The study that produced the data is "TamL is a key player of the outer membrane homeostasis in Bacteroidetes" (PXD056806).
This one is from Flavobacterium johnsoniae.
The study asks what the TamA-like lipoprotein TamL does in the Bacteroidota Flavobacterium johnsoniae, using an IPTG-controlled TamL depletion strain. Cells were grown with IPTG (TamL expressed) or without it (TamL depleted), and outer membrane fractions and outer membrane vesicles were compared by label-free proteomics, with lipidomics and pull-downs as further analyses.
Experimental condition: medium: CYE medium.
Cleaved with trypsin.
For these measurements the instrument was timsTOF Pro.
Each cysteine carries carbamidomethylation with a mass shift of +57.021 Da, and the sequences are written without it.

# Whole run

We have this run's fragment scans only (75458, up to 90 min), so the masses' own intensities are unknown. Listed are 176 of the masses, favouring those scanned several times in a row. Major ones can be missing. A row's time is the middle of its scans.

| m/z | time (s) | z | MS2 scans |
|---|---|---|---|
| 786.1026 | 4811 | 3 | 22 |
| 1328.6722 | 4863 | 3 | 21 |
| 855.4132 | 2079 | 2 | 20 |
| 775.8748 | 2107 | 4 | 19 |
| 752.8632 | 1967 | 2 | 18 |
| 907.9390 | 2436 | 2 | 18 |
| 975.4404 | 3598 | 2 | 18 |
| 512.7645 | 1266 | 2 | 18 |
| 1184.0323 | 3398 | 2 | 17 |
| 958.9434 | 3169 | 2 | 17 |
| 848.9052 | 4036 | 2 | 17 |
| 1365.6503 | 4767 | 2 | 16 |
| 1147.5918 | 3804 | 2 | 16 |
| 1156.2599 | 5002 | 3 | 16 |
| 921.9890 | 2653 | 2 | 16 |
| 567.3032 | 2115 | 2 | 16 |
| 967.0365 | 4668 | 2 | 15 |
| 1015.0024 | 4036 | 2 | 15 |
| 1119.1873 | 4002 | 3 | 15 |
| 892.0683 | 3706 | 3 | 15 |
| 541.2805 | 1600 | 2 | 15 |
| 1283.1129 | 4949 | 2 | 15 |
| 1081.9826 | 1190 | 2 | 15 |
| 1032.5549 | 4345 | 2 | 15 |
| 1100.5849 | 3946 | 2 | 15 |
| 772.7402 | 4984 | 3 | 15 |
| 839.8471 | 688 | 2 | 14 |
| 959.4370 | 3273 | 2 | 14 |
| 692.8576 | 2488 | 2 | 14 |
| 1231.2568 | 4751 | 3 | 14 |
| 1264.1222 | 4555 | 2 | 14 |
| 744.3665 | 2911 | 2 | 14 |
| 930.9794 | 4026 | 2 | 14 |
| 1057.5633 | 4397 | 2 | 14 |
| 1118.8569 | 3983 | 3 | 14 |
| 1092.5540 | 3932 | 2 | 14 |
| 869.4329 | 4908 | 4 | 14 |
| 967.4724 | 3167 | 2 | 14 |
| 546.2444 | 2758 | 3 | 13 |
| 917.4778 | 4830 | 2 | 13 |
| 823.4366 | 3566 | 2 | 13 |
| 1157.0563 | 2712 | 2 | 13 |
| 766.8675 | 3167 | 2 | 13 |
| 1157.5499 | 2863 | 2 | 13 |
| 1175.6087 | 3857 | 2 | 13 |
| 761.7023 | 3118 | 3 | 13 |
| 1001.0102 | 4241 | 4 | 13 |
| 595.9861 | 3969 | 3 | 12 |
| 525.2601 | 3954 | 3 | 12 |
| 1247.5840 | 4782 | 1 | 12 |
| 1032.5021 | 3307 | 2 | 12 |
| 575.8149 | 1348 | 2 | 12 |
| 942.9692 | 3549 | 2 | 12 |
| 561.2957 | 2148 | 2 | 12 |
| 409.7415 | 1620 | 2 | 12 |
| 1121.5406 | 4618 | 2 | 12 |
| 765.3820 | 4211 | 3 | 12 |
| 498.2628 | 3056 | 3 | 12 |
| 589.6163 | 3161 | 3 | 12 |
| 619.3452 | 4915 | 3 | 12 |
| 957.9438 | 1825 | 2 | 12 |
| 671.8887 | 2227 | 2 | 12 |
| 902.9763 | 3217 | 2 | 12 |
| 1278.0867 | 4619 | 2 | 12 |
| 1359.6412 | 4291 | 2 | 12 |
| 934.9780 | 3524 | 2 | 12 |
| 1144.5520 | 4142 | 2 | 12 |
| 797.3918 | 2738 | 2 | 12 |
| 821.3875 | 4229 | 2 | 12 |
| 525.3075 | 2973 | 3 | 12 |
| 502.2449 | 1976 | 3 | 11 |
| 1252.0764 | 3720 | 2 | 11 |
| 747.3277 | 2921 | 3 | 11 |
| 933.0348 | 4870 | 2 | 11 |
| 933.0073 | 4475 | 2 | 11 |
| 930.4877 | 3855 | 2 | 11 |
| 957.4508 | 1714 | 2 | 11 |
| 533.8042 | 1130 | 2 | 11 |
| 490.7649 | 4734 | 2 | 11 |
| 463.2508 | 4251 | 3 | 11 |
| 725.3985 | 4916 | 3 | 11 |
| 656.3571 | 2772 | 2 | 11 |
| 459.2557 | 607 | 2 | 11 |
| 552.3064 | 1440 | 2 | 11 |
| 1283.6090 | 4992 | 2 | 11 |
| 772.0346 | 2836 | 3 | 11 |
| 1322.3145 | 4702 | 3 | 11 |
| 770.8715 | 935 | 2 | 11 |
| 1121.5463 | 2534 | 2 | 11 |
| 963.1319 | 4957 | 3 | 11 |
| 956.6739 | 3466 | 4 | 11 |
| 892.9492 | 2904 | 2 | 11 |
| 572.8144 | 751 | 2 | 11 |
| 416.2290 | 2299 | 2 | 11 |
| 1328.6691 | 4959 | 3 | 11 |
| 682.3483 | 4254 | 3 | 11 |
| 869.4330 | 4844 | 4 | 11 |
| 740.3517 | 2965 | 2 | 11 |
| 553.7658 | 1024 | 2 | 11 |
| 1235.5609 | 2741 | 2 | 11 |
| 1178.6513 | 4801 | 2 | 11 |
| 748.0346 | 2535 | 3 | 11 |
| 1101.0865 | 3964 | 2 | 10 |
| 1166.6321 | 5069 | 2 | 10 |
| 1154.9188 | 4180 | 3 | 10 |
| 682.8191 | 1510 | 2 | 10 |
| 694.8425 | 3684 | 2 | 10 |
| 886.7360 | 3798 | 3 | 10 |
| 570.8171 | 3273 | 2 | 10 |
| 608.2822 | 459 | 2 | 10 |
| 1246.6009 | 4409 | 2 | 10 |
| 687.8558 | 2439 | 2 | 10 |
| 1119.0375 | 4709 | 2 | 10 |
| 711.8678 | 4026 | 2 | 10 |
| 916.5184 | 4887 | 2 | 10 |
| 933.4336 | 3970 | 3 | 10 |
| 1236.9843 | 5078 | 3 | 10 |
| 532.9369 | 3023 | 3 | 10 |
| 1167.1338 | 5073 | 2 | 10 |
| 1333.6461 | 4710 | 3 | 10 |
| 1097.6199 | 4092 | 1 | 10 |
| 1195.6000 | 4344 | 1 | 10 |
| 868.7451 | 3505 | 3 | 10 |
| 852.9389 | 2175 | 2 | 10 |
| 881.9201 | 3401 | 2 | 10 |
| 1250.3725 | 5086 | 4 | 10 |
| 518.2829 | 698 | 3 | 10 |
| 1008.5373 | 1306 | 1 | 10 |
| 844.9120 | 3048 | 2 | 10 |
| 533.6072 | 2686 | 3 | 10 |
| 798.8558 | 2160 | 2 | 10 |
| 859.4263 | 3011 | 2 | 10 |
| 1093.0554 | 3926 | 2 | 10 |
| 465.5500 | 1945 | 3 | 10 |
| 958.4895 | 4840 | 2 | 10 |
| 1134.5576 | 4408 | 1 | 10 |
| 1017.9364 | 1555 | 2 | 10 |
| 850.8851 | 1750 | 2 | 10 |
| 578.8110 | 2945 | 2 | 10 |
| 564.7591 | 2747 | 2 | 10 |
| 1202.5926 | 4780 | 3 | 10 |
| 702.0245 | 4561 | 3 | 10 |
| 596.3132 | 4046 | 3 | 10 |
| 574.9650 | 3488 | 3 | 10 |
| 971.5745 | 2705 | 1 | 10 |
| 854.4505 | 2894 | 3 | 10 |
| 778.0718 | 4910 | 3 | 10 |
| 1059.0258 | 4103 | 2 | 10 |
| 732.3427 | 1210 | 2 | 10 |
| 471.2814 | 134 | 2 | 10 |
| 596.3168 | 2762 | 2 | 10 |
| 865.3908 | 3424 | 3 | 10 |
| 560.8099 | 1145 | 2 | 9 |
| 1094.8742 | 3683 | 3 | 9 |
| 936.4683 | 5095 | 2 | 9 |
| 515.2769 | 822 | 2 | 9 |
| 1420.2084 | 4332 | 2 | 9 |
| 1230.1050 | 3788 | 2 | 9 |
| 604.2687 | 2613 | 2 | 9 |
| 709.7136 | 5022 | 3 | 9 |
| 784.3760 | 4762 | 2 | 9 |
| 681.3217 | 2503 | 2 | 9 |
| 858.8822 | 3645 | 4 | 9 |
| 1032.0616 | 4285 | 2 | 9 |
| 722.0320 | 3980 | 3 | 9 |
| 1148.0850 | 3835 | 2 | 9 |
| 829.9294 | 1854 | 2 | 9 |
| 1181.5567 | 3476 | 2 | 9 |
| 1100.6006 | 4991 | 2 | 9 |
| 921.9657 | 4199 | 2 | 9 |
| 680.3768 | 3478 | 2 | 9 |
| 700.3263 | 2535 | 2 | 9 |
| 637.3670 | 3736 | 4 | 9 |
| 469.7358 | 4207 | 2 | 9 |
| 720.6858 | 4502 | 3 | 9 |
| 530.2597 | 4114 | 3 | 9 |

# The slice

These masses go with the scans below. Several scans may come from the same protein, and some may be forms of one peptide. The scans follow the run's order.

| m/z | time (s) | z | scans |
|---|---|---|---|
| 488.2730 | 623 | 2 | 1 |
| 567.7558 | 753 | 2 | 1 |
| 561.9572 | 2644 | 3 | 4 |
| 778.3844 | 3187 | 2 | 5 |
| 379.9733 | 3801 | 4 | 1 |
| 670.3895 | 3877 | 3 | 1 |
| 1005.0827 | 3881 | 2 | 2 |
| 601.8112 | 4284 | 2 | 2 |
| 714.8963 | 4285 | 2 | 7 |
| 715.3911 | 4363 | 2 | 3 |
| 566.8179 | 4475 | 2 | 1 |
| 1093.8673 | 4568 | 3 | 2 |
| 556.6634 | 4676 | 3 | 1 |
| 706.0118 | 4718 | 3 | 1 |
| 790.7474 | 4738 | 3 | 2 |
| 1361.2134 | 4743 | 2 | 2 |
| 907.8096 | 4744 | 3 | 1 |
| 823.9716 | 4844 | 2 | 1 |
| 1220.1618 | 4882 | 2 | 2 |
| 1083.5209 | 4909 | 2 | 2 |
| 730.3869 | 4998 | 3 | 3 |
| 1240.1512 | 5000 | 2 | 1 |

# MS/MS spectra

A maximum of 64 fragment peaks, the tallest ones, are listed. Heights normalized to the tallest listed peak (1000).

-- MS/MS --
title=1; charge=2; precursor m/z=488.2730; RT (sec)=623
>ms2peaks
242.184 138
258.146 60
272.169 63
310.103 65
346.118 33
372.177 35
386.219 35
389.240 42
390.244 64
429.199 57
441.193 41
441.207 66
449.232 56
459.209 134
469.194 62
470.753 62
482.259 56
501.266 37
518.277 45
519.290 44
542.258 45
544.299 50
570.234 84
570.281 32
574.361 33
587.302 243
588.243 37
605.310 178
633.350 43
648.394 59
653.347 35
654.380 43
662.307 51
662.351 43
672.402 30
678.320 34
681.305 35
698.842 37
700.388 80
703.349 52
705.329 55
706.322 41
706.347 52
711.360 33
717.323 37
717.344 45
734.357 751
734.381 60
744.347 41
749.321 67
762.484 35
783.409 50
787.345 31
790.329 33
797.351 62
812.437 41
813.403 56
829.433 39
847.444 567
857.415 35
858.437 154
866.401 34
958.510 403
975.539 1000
Proposed peptides:
- KIESEIEK: very high, 99%
Protein: DUF58 domain-containing protein (Fjoh_1349, A5FK90)
Assigned peaks: b2+ (242.184) | y2-H2O+ (258.146) | internal EIE (372.177) | y3+ (389.240) | internal IESE (459.209) | y4+ (518.277) | b5-NH3+ (570.281) | b5+ (587.302) | y5+ (605.310) | b6+ (700.388) | y6-NH3+ (717.323) | y6+ (734.357) | b7+ (829.433) | y7+ (847.444) | precursor+ (975.539)

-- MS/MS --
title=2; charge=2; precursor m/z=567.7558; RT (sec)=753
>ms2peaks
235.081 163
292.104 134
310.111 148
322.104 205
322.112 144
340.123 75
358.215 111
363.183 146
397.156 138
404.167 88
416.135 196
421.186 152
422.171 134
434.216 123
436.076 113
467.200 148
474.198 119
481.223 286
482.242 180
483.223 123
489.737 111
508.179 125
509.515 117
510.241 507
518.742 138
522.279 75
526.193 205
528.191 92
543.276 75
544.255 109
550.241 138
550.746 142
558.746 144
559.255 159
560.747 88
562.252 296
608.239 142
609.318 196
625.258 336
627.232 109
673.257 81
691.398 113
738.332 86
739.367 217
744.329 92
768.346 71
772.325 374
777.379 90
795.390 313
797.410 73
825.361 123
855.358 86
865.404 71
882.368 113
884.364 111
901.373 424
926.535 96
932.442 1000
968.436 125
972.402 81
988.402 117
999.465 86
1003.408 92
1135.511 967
Proposed peptides:
- DSHGEVFESK: very high, 99%
Protein: thioredoxin-dependent peroxiredoxin (Fjoh_0267, A5FNA8)
Assigned peaks: b3-H2O+ (322.112) | b3+ (340.123) | y3+ (363.183) | b5-H2O+ (508.179) | y9++ (510.241) | b5+ (526.193) | precursor-H2O++ (558.746) | y5+ (609.318) | b6+ (625.258) | a7+ (744.329) | b7+ (772.325) | y7-H2O+ (777.379) | y7+ (795.390) | b8+ (901.373) | y8+ (932.442) | b9+ (988.402)

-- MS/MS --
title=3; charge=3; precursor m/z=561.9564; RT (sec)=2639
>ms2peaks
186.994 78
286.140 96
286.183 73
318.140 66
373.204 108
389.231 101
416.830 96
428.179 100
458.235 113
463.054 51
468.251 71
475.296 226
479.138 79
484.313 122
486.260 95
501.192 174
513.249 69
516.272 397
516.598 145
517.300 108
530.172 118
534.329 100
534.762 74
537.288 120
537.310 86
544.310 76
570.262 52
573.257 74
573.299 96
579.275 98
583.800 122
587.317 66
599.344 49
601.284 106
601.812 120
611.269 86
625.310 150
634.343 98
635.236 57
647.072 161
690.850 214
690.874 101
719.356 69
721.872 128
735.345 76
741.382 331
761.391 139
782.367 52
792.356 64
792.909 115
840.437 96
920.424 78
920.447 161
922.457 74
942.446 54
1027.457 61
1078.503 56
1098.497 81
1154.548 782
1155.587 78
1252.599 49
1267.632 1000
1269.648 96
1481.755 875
Proposed peptides:
- TTTIISFSNDETARK: very high, 99%
Protein: ornithine aminotransferase (Fjoh_4657, A5FAX1)
Assigned peaks: b3-H2O+ (286.140) | y2-NH3+ (286.183) | internal ETAR (458.235) | y4+ (475.296) | y5-NH3+ (587.317) | b6-H2O+ (599.344) | y11-H2O++ (625.310) | y12++ (690.850) | y6+ (719.356) | y13++ (741.382) | y8+ (920.447) | y10+ (1154.548) | y11+ (1267.632) | y13+ (1481.755)

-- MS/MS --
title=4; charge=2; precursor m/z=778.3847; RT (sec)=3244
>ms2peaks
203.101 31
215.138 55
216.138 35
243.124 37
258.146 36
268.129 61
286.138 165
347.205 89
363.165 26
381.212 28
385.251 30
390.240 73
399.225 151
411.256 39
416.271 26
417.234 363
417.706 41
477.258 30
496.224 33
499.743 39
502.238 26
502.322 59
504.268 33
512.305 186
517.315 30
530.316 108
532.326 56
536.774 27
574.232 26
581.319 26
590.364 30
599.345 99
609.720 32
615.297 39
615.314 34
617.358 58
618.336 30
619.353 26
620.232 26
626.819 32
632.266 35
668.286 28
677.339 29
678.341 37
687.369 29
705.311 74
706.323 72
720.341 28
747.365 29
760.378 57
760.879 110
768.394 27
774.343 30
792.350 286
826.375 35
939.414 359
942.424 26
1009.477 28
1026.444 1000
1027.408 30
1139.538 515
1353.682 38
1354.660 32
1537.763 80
Compared with scan 3, this peptide measures about 128.09 Da lighter. Shifted by that mass, divided by the ion's charge: scan 3's y4+ to 347.205 (y3+ here), y8+ to 792.350 (y7+ here), y10+ to 1026.444 (y9+ here), y11+ to 1139.538 (y10+ here), y12++ to 626.819 (y11++ here).
Proposed peptides:
- TTTIISFSNDETAR: very high, 99%
Protein: ornithine aminotransferase (Fjoh_4657, A5FAX1)
Assigned peaks: b2+ (203.101) | internal TI (215.138) | b3-H2O+ (286.138) | y3+ (347.205) | b4-H2O+ (399.225) | b4+ (417.234) | a5+ (502.322) | b5-H2O+ (512.305) | b5+ (530.316) | b6-H2O+ (599.345) | b6+ (617.358) | y11++ (626.819) | y12++ (677.339) | y6+ (705.311) | y7-H2O+ (774.343) | y7+ (792.350) | y8+ (939.414) | y9+ (1026.444) | y10+ (1139.538) | y12+ (1353.682)

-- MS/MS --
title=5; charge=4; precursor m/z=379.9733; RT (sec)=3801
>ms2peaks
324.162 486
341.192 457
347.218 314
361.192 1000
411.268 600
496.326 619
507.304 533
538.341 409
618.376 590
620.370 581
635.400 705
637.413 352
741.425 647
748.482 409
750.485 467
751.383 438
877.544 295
Proposed peptides:
- FGISVHQIPHILR: high, 90%
Protein: Diaminopimelate decarboxylase (lysA, A5FHY9)
Assigned peaks: y8++ (507.304) | y4+ (538.341) | y5-NH3+ (618.376) | y5+ (635.400) | y6+ (748.482) | b7-H2O+ (751.383)

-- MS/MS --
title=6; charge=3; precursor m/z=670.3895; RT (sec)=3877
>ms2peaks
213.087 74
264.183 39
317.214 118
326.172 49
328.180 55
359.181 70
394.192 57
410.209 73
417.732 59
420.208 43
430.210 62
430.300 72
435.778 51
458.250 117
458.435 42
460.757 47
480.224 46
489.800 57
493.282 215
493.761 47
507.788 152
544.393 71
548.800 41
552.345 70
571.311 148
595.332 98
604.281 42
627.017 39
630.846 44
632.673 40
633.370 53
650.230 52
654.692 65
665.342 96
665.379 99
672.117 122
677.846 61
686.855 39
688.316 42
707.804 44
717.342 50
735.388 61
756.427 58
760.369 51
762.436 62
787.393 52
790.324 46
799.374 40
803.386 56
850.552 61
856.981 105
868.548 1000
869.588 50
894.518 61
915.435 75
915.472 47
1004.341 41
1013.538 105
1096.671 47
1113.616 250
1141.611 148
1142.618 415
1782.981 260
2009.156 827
Proposed peptides:
- LLAVHHENVQPDILILGK: high, 90%
Protein: ornithine aminotransferase (Fjoh_4657, A5FAX1)
Assigned peaks: y3+ (317.214) | internal PDI (326.172) | y4+ (430.300) | y9-H2O++ (489.800) | b10++ (571.311) | y8-H2O+ (850.552) | y8+ (868.548) | b16-H2O++ (894.518) | b9+ (1013.538) | a10+ (1113.616) | b10+ (1141.611) | y16+ (1782.981) | precursor+ (2009.156)

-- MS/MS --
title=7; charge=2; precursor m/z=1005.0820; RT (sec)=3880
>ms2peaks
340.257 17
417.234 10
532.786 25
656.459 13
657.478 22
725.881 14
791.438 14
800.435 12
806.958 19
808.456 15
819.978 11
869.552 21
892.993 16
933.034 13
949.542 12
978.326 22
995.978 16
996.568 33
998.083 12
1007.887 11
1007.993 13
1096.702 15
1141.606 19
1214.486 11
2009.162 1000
Proposed peptides:
- LLAVHHENVQPDILILGK: low, 60%
Protein: ornithine aminotransferase (Fjoh_4657, A5FAX1), if the peptide is right
Assigned peaks: y6+ (656.459) | b7+ (800.435) | y14++ (806.958) | precursor-NH3++ (996.568) | b10+ (1141.606) | precursor+ (2009.162)

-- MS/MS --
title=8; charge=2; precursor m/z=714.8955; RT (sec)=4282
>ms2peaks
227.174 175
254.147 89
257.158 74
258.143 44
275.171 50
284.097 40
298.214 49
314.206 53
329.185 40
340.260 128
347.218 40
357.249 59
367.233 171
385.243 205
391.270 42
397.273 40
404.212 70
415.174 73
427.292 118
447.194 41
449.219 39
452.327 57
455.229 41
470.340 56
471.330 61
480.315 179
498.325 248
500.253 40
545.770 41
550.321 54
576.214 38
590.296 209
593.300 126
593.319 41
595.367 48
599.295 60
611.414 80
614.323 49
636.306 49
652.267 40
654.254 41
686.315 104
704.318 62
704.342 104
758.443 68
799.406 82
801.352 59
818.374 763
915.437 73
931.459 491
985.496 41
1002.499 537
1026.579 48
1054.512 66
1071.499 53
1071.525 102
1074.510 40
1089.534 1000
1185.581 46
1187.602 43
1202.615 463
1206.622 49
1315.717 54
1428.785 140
Proposed peptides:
- LLLSAINNWEQK: very high, 99%
Protein: Large ribosomal subunit protein uL22 (rplV, A5FMZ5)
Assigned peaks: b2+ (227.174) | y2-H2O+ (257.158) | y2-NH3+ (258.143) | y2+ (275.171) | internal LLS (314.206) | b3+ (340.260) | internal LLSA (385.243) | y3+ (404.212) | internal NNW (415.174) | b4+ (427.292) | b5-H2O+ (480.315) | b5+ (498.325) | y4+ (590.296) | y10-NH3++ (593.300) | b6+ (611.414) | y5-H2O+ (686.315) | y5+ (704.342) | y6-NH3+ (801.352) | y6+ (818.374) | y7+ (931.459) | y8+ (1002.499) | y9-H2O+ (1071.525) | y9+ (1089.534) | y10-NH3+ (1185.581) | y10+ (1202.615) | y11+ (1315.717) | precursor+ (1428.785)

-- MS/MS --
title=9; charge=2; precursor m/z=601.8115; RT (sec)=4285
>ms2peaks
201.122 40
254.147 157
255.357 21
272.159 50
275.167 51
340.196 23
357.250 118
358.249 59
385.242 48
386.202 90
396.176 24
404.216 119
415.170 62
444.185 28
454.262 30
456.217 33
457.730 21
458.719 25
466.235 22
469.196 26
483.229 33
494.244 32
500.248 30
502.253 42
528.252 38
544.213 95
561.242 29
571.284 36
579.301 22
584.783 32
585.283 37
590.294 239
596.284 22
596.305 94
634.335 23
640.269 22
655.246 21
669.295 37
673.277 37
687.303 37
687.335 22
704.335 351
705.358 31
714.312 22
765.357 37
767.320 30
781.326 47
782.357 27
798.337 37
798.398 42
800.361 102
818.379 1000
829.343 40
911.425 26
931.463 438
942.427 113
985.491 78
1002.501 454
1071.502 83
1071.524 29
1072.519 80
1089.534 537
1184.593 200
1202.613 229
Relative to scan 8, this peptide measures about 226.17 Da lighter. The peaks in common include scan 8's y2+, y3+, y4+, y5+, y6+, y7+, y8+ and y9+. Moved by the same mass: that scan's b4+ to 201.122 (b2+ here), b5+ to 272.159 (b3+ here), b6+ to 385.242 (b4+ here).
Proposed peptides:
- LSAINNWEQK: very high, 99%
Protein: Large ribosomal subunit protein uL22 (rplV, A5FMZ5)
Assigned peaks: b2+ (201.122) | b3-H2O+ (254.147) | b3+ (272.159) | y2+ (275.167) | a4+ (357.250) | b4+ (385.242) | y3-H2O+ (386.202) | y3+ (404.216) | internal NNW (415.170) | internal WEQ (444.185) | y7++ (466.235) | internal NNWE (544.213) | y4+ (590.294) | b6-NH3+ (596.305) | y5-NH3+ (687.303) | y5+ (704.335) | y6-H2O+ (800.361) | y6+ (818.379) | b8-NH3+ (911.425) | y7+ (931.463) | y8+ (1002.501) | y9-H2O+ (1071.524) | y9+ (1089.534) | precursor+ (1202.613)

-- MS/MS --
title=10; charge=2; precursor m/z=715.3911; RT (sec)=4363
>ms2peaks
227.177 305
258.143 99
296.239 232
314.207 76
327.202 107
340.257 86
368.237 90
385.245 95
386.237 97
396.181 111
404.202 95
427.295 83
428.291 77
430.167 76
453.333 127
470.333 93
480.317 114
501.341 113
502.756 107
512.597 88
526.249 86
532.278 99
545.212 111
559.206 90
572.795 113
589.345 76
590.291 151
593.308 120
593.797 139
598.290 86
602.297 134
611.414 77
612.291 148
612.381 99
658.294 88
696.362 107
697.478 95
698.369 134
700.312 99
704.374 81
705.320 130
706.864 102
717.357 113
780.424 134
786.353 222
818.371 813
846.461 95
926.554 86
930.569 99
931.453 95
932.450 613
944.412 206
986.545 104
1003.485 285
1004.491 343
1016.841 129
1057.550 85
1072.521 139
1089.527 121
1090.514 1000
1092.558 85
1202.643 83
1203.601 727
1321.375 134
Compared with scan 8, the neutral mass is about 0.99 Da heavier. The peaks in common include that scan's b2+, b3+, b4+, b6+ and y4+. Shifted by that mass: that scan's y5+ to 705.320, y7+ to 932.450, y8+ to 1003.485, y9+ to 1090.514, y10+ to 1203.601.
Proposed peptides:
- LLLSAINN[+0.9840]WEQK: high, 95%
Protein: Large ribosomal subunit protein uL22 (rplV, A5FMZ5)
Assigned peaks: b2+ (227.177) | y2-NH3+ (258.143) | internal LLS (314.207) | b3+ (340.257) | internal LLSA (385.245) | b4+ (427.295) | b5-H2O+ (480.317) | y4+ (590.291) | y10-H2O++ (593.308) | y10-NH3++ (593.797) | y10++ (602.297) | b6+ (611.414) | y5+ (705.320) | precursor-NH3++ (706.864) | y7+ (932.450) | y8+ (1003.485) | y8+ M+1 (1004.491) | y9-H2O+ (1072.521) | y9+ (1090.514) | y10+ (1203.601)

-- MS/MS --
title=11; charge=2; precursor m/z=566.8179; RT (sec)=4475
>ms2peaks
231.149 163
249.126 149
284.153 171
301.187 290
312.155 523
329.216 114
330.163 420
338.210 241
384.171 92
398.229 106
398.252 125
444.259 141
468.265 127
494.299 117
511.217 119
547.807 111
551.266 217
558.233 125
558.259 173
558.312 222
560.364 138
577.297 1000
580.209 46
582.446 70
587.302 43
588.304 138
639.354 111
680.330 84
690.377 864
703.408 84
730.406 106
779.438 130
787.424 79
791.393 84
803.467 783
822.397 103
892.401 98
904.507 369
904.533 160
Proposed peptides:
- DLTLIFEPGK: very high, 99%
Protein: Diaminopimelate decarboxylase (lysA, A5FHY9)
Assigned peaks: y3+ (301.187) | b3-H2O+ (312.155) | b3+ (330.163) | precursor-NH3++ (558.312) | y5+ (577.297) | y6+ (690.377) | b6+ (703.408) | y7+ (803.467) | y8+ (904.507)

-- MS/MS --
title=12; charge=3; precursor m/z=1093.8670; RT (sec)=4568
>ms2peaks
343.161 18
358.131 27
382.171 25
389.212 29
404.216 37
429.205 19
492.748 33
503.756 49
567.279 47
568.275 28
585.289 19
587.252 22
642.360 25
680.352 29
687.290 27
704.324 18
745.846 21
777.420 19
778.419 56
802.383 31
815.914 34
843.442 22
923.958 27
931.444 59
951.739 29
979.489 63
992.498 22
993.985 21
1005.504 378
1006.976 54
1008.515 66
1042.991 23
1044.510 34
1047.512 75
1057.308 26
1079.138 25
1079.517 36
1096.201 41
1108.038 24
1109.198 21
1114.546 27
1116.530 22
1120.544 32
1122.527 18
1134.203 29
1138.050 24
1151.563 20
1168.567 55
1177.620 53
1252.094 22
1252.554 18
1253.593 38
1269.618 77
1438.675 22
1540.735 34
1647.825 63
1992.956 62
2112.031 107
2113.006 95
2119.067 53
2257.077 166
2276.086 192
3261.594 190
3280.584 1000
Proposed peptides:
- EILHNTDGVVVQDNLDTFTYPMPLYAEGK: high, 90%
Protein: Aspartate-semialdehyde dehydrogenase (asd, A5FKA9)
Assigned peaks: internal VQD (343.161) | y7++ (389.212) | y4+ (404.216) | y5+ (567.279) | y6+ (680.352) | y7+ (777.420) | b15-NH3++ (815.914) | b17-NH3++ (923.958) | b9+ (979.489) | y9+ (1005.504) | y18-H2O++ (1042.991) | b19-H2O++ (1047.512) | b20++ (1138.050) | y10-NH3+ (1151.563) | y10+ (1168.567) | b11+ (1177.620) | b22++ (1252.094) | y11+ (1269.618) | b25++ (1438.675) | b15+ (1647.825) | b18-H2O+ (1992.956) | b19+ (2112.031) | b20-H2O+ (2257.077)

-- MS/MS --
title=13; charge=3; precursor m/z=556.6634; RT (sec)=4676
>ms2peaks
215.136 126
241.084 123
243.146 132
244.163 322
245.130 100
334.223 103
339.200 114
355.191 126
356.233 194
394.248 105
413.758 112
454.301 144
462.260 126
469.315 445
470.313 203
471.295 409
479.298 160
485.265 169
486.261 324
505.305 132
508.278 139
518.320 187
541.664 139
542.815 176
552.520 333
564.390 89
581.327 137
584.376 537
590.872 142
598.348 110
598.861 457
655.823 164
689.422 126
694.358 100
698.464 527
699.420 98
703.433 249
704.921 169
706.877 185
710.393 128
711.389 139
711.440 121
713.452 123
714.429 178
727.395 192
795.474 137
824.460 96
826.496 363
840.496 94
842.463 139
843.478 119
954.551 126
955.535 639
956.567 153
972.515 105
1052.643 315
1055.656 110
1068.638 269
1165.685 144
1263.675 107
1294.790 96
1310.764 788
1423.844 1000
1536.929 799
Proposed peptides:
- MLLNKLEELLVQPK: very high, 99%
Protein: DUF58 domain-containing protein (Fjoh_1349, A5FK90)
Assigned peaks: internal NK (243.146) | y2+ (244.163) | b2+ (245.130) | y3-NH3+ (355.191) | y7++ (413.758) | internal LLVQ (454.301) | y4+ (471.295) | b8++ (486.261) | b9++ (542.815) | y5+ (584.376) | y10++ (598.861) | y12-H2O++ (703.433) | b6+ (713.452) | b7-H2O+ (824.460) | y7+ (826.496) | y8+ (955.535) | y9+ (1068.638) | y11+ (1310.764) | y12+ (1423.844) | y13+ (1536.929)

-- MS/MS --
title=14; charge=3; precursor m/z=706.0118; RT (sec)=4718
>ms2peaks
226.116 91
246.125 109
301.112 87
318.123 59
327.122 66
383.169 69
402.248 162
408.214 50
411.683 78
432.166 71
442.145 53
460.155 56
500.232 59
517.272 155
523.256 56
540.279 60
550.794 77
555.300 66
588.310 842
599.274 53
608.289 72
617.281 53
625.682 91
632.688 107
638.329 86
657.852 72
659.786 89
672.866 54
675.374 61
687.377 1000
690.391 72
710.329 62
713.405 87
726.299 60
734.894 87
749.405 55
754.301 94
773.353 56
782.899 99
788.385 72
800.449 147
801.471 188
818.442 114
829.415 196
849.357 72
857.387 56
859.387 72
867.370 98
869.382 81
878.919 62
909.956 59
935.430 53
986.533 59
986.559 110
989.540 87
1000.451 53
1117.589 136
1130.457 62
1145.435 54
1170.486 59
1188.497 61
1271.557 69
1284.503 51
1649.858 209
Proposed peptides:
- DESQPNTLNMWIVADNLR: high, 90%
Protein: Aspartate-semialdehyde dehydrogenase (asd, A5FKA9)
Assigned peaks: internal QP (226.116) | internal ADN (301.112) | y3+ (402.248) | internal NMW (432.166) | y4+ (517.272) | internal PNTLN (540.279) | y5+ (588.310) | y11++ (672.866) | y6+ (687.377) | b7-H2O+ (754.301) | y7+ (800.449) | b8-H2O+ (867.370) | y8+ (986.533) | y9+ (1117.589) | b10+ (1130.457)

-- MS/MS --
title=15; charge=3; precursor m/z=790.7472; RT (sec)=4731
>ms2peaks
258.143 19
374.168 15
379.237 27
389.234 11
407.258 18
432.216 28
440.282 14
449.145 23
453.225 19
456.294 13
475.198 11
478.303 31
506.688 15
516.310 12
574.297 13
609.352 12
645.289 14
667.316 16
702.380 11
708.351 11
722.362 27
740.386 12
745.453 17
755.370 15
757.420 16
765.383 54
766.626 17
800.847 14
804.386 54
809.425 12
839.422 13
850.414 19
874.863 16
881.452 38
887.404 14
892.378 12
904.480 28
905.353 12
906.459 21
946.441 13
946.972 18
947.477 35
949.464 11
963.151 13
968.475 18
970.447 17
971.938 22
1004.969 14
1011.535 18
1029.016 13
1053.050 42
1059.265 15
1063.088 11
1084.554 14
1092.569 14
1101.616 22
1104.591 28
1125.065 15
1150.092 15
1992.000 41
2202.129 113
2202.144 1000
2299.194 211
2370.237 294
Proposed peptides:
- APPLVMTEEQIKECLEIIEK: very high, 99%
Protein: ornithine aminotransferase (Fjoh_4657, A5FAX1)
Assigned peaks: y2-H2O+ (258.143) | b4+ (379.237) | b5+ (478.303) | y14++ (881.452) | y7+ (904.480) | y15++ (946.972) | y15++ M+1 (947.477) | b9+ (968.475) | y17++ (1053.050) | y18-H2O++ (1092.569) | y19++ (1150.092) | y16+ (1992.000) | y18+ (2202.144) | y19+ (2299.194) | precursor+ (2370.237)

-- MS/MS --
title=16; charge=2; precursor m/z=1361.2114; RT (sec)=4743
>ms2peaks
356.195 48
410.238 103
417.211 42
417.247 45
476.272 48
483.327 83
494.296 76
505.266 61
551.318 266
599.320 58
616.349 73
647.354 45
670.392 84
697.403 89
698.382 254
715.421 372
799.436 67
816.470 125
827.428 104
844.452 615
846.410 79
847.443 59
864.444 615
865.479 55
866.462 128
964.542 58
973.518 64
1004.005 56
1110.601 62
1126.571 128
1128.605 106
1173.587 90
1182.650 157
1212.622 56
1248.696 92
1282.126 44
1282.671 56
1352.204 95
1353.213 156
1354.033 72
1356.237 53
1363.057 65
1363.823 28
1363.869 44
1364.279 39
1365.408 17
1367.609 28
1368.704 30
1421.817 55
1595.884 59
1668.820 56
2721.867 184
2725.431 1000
Proposed peptides:
- NIAGFLVEPIQGEAGVYVPSEGYLAK: high, 90%
Protein: ornithine aminotransferase (Fjoh_4657, A5FAX1)
Assigned peaks: b4+ (356.195) | internal GFLV (417.247) | y4+ (494.296) | y5+ (551.318) | b6-NH3+ (599.320) | b6+ (616.349) | b7-H2O+ (697.403) | b7-NH3+ (698.382) | b7+ (715.421) | b8-NH3+ (827.428) | b8+ (844.452) | y8+ (864.444) | y19++ (1004.005) | y10+ (1126.571) | b11+ (1182.650) | y12+ (1282.671) | precursor-H2O++ (1352.204) | b13+ (1368.704)

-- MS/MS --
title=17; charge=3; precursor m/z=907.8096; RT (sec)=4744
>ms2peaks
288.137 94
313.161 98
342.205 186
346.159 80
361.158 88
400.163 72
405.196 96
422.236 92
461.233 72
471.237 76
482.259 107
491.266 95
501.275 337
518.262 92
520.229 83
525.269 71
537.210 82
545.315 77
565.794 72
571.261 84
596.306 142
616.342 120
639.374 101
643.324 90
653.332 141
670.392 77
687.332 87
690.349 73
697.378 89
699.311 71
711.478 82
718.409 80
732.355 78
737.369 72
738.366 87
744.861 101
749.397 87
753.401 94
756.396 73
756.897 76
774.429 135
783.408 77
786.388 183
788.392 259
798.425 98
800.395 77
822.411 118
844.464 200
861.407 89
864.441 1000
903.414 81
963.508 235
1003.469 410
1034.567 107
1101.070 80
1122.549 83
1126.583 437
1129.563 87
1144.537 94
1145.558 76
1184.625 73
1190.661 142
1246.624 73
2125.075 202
The same neutral mass as scan 16, at another charge and at about the same time. The peaks in common include that scan's b6+, b8+, y8+ and y10+.
Proposed peptides:
- NIAGFLVEPIQGEAGVYVPSEGYLAK: low, 60%
Protein: ornithine aminotransferase (Fjoh_4657, A5FAX1), if the peptide is right
Assigned peaks: y9++ (482.259) | b6+ (616.342) | b8+ (844.464) | y8+ (864.441) | y9+ (963.508) | y21-H2O++ (1101.070) | y10+ (1126.583)

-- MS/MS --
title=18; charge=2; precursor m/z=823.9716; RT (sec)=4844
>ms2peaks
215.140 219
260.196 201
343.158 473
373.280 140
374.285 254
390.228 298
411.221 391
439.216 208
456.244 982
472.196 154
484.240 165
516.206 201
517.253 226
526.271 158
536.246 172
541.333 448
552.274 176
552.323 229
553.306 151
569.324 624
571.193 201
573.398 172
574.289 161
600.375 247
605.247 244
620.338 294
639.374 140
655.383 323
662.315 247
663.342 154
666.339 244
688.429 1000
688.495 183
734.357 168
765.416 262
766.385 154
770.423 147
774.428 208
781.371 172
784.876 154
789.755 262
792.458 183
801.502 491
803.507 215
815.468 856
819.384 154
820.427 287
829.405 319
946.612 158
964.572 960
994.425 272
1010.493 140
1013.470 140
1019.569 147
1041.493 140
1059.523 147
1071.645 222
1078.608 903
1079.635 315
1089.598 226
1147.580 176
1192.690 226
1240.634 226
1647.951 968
Proposed peptides:
- LLDNLNYIDSILIK: very high, 99%
Protein: Aminotransferase, class I and II (Fjoh_2167, A5FHW8)
Assigned peaks: y2+ (260.196) | internal LDN (343.158) | y3+ (373.280) | b4-NH3+ (439.216) | b4+ (456.244) | a5+ (541.333) | b5+ (569.324) | y5+ (573.398) | b6-NH3+ (666.339) | y6+ (688.429) | y7+ (801.502) | precursor-NH3++ (815.468) | b7-NH3+ (829.405) | y8+ (964.572) | y9+ (1078.608)

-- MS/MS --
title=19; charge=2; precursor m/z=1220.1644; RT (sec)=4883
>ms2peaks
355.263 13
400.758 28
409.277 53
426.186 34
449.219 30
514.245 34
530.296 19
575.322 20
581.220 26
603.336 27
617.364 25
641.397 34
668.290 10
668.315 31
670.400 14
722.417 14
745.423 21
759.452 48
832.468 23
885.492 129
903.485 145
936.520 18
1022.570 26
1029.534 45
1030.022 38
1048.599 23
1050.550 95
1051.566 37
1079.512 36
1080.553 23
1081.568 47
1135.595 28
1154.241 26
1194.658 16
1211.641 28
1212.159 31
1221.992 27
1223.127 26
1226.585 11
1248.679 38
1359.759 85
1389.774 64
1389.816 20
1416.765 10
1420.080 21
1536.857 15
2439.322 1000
Proposed peptides:
- IGIVAYAGSAFPVLPITSDYSVAK: high, 90%
Protein: BatB-like protein (Fjoh_0720, A5FM12)
Assigned peaks: b6+ (617.364) | b7-H2O+ (670.400) | b8+ (745.423) | b9+ (832.468) | b10-H2O+ (885.492) | b10+ (903.485) | a11+ (1022.570) | b11+ (1050.550) | y10+ (1080.553) | precursor-NH3++ (1211.641) | b14+ (1359.759) | y13+ (1389.774) | y14+ (1536.857) | precursor+ (2439.322)

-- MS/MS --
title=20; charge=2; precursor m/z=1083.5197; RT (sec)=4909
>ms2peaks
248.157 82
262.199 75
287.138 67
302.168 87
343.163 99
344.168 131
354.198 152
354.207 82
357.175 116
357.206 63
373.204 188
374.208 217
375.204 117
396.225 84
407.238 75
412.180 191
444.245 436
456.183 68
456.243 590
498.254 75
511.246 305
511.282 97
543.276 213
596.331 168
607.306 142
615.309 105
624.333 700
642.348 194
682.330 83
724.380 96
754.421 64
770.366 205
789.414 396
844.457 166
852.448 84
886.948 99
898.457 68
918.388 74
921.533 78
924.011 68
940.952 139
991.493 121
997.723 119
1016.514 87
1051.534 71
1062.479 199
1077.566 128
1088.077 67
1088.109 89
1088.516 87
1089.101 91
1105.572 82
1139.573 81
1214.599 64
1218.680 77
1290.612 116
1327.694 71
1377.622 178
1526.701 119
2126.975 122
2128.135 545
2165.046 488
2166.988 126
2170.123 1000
Proposed peptides:
- DAVGLSVFSDIYEYYAPEK: very high, 99%
Protein: DUF58 domain-containing protein (Fjoh_1349, A5FK90)
Assigned peaks: b4+ (343.163) | y3+ (373.204) | y4+ (444.245) | b5+ (456.243) | b6+ (543.276) | y5+ (607.306) | b7-H2O+ (624.333) | b7+ (642.348) | y6+ (770.366) | b8+ (789.414) | y16++ (940.952) | b10+ (991.493) | y8+ (1062.479) | y10+ (1290.612) | y11+ (1377.622)

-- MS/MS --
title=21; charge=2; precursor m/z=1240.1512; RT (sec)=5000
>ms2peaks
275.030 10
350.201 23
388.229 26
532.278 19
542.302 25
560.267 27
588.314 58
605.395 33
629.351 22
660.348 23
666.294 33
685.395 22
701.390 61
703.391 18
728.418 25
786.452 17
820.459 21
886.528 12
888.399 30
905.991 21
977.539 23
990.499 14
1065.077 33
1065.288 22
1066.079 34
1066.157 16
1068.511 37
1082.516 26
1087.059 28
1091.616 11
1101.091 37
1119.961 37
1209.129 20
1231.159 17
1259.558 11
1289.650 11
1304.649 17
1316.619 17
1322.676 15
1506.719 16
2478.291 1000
Proposed peptides:
- YDAPLVLISNAETNLYLAEAAAR with an M+1 precursor: high, 90%
Protein: RagB/SusD domain protein (Fjoh_0666, A5FM74)
Assigned peaks: y4+ (388.229) | b5+ (560.267) | y6+ (588.314) | y7+ (701.390) | y9+ (977.539) | y20++ (1065.077) | y12-NH3+ (1304.649)

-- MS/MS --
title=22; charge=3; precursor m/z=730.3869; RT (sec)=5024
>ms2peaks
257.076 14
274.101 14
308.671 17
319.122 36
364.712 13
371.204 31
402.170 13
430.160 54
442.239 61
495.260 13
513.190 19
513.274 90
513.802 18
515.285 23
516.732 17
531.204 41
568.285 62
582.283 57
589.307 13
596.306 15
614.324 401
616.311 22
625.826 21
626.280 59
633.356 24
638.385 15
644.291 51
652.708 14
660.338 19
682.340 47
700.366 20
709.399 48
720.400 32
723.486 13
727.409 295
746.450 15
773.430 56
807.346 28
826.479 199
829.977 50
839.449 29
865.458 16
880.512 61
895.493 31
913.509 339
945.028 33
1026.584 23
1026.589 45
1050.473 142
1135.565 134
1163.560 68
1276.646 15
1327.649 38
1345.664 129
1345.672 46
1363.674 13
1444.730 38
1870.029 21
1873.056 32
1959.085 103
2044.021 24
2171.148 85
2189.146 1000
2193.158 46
Proposed peptides: no reliable match

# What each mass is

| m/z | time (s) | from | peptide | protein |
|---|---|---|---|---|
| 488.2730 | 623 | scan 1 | KIESEIEK | DUF58 domain-containing protein (A5FK90) |
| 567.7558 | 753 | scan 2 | DSHGEVFESK | thioredoxin-dependent peroxiredoxin (A5FNA8) |
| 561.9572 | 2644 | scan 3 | TTTIISFSNDETARK | ornithine aminotransferase (A5FAX1) |
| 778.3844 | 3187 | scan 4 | TTTIISFSNDETAR | ornithine aminotransferase (A5FAX1) |
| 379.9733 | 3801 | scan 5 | FGISVHQIPHILR | lysA |
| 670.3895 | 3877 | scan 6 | LLAVHHENVQPDILILGK | ornithine aminotransferase (A5FAX1) |
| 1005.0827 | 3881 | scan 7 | LLAVHHENVQPDILILGK (uncertain) | ornithine aminotransferase (A5FAX1), if the peptide is right |
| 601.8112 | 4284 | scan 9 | LSAINNWEQK | rplV |
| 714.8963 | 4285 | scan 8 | LLLSAINNWEQK | rplV |
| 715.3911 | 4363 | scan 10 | LLLSAINN[+0.9840]WEQK | rplV |
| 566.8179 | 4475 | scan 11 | DLTLIFEPGK | lysA |
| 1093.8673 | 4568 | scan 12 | EILHNTDGVVVQDNLDTFTYPMPLYAEGK | asd |
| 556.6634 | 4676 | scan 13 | MLLNKLEELLVQPK | DUF58 domain-containing protein (A5FK90) |
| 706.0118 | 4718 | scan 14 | DESQPNTLNMWIVADNLR | asd |
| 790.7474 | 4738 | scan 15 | APPLVMTEEQIKECLEIIEK | ornithine aminotransferase (A5FAX1) |
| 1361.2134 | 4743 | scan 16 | NIAGFLVEPIQGEAGVYVPSEGYLAK | ornithine aminotransferase (A5FAX1) |
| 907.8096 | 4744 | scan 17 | NIAGFLVEPIQGEAGVYVPSEGYLAK (uncertain) | ornithine aminotransferase (A5FAX1), if the peptide is right |
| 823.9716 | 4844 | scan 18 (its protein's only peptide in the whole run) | LLDNLNYIDSILIK | Aminotransferase, class I and II (A5FHW8) (rests on one peptide) |
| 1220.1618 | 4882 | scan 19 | IGIVAYAGSAFPVLPITSDYSVAK | BatB-like protein (A5FM12) |
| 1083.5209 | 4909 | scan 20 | DAVGLSVFSDIYEYYAPEK | DUF58 domain-containing protein (A5FK90) |
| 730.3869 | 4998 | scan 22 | unknown | - |
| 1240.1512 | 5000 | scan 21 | YDAPLVLISNAETNLYLAEAAAR with an M+1 precursor | RagB/SusD domain protein (A5FM74) |

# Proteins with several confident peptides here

- Scans 1, 13 and 20: 3 peptides of DUF58 domain-containing protein (Fjoh_1349, A5FK90). These scans cover residues 2-9, 127-145 and 153-166 of its 308 residues.
- Scans 3, 4, 6, 15 and 16: 5 peptides of ornithine aminotransferase (Fjoh_4657, A5FAX1). These scans cover residues 153-167, 196-221, 248-265 and 391-410 of its 417 residues. Scans 7 and 17 may belong here too.
- Scans 5 and 11: 2 peptides of Diaminopimelate decarboxylase (lysA, A5FHY9). These scans cover residues 155-167 and 253-262 of its 407 residues.
- Scans 8, 9 and 10: 2 peptides of Large ribosomal subunit protein uL22 (rplV, A5FMZ5). These scans cover residues 67-78 of its 137 residues.
- Scans 12 and 14: 2 peptides of Aspartate-semialdehyde dehydrogenase (asd, A5FKA9). These scans cover residues 253-281 and 292-309 of its 329 residues.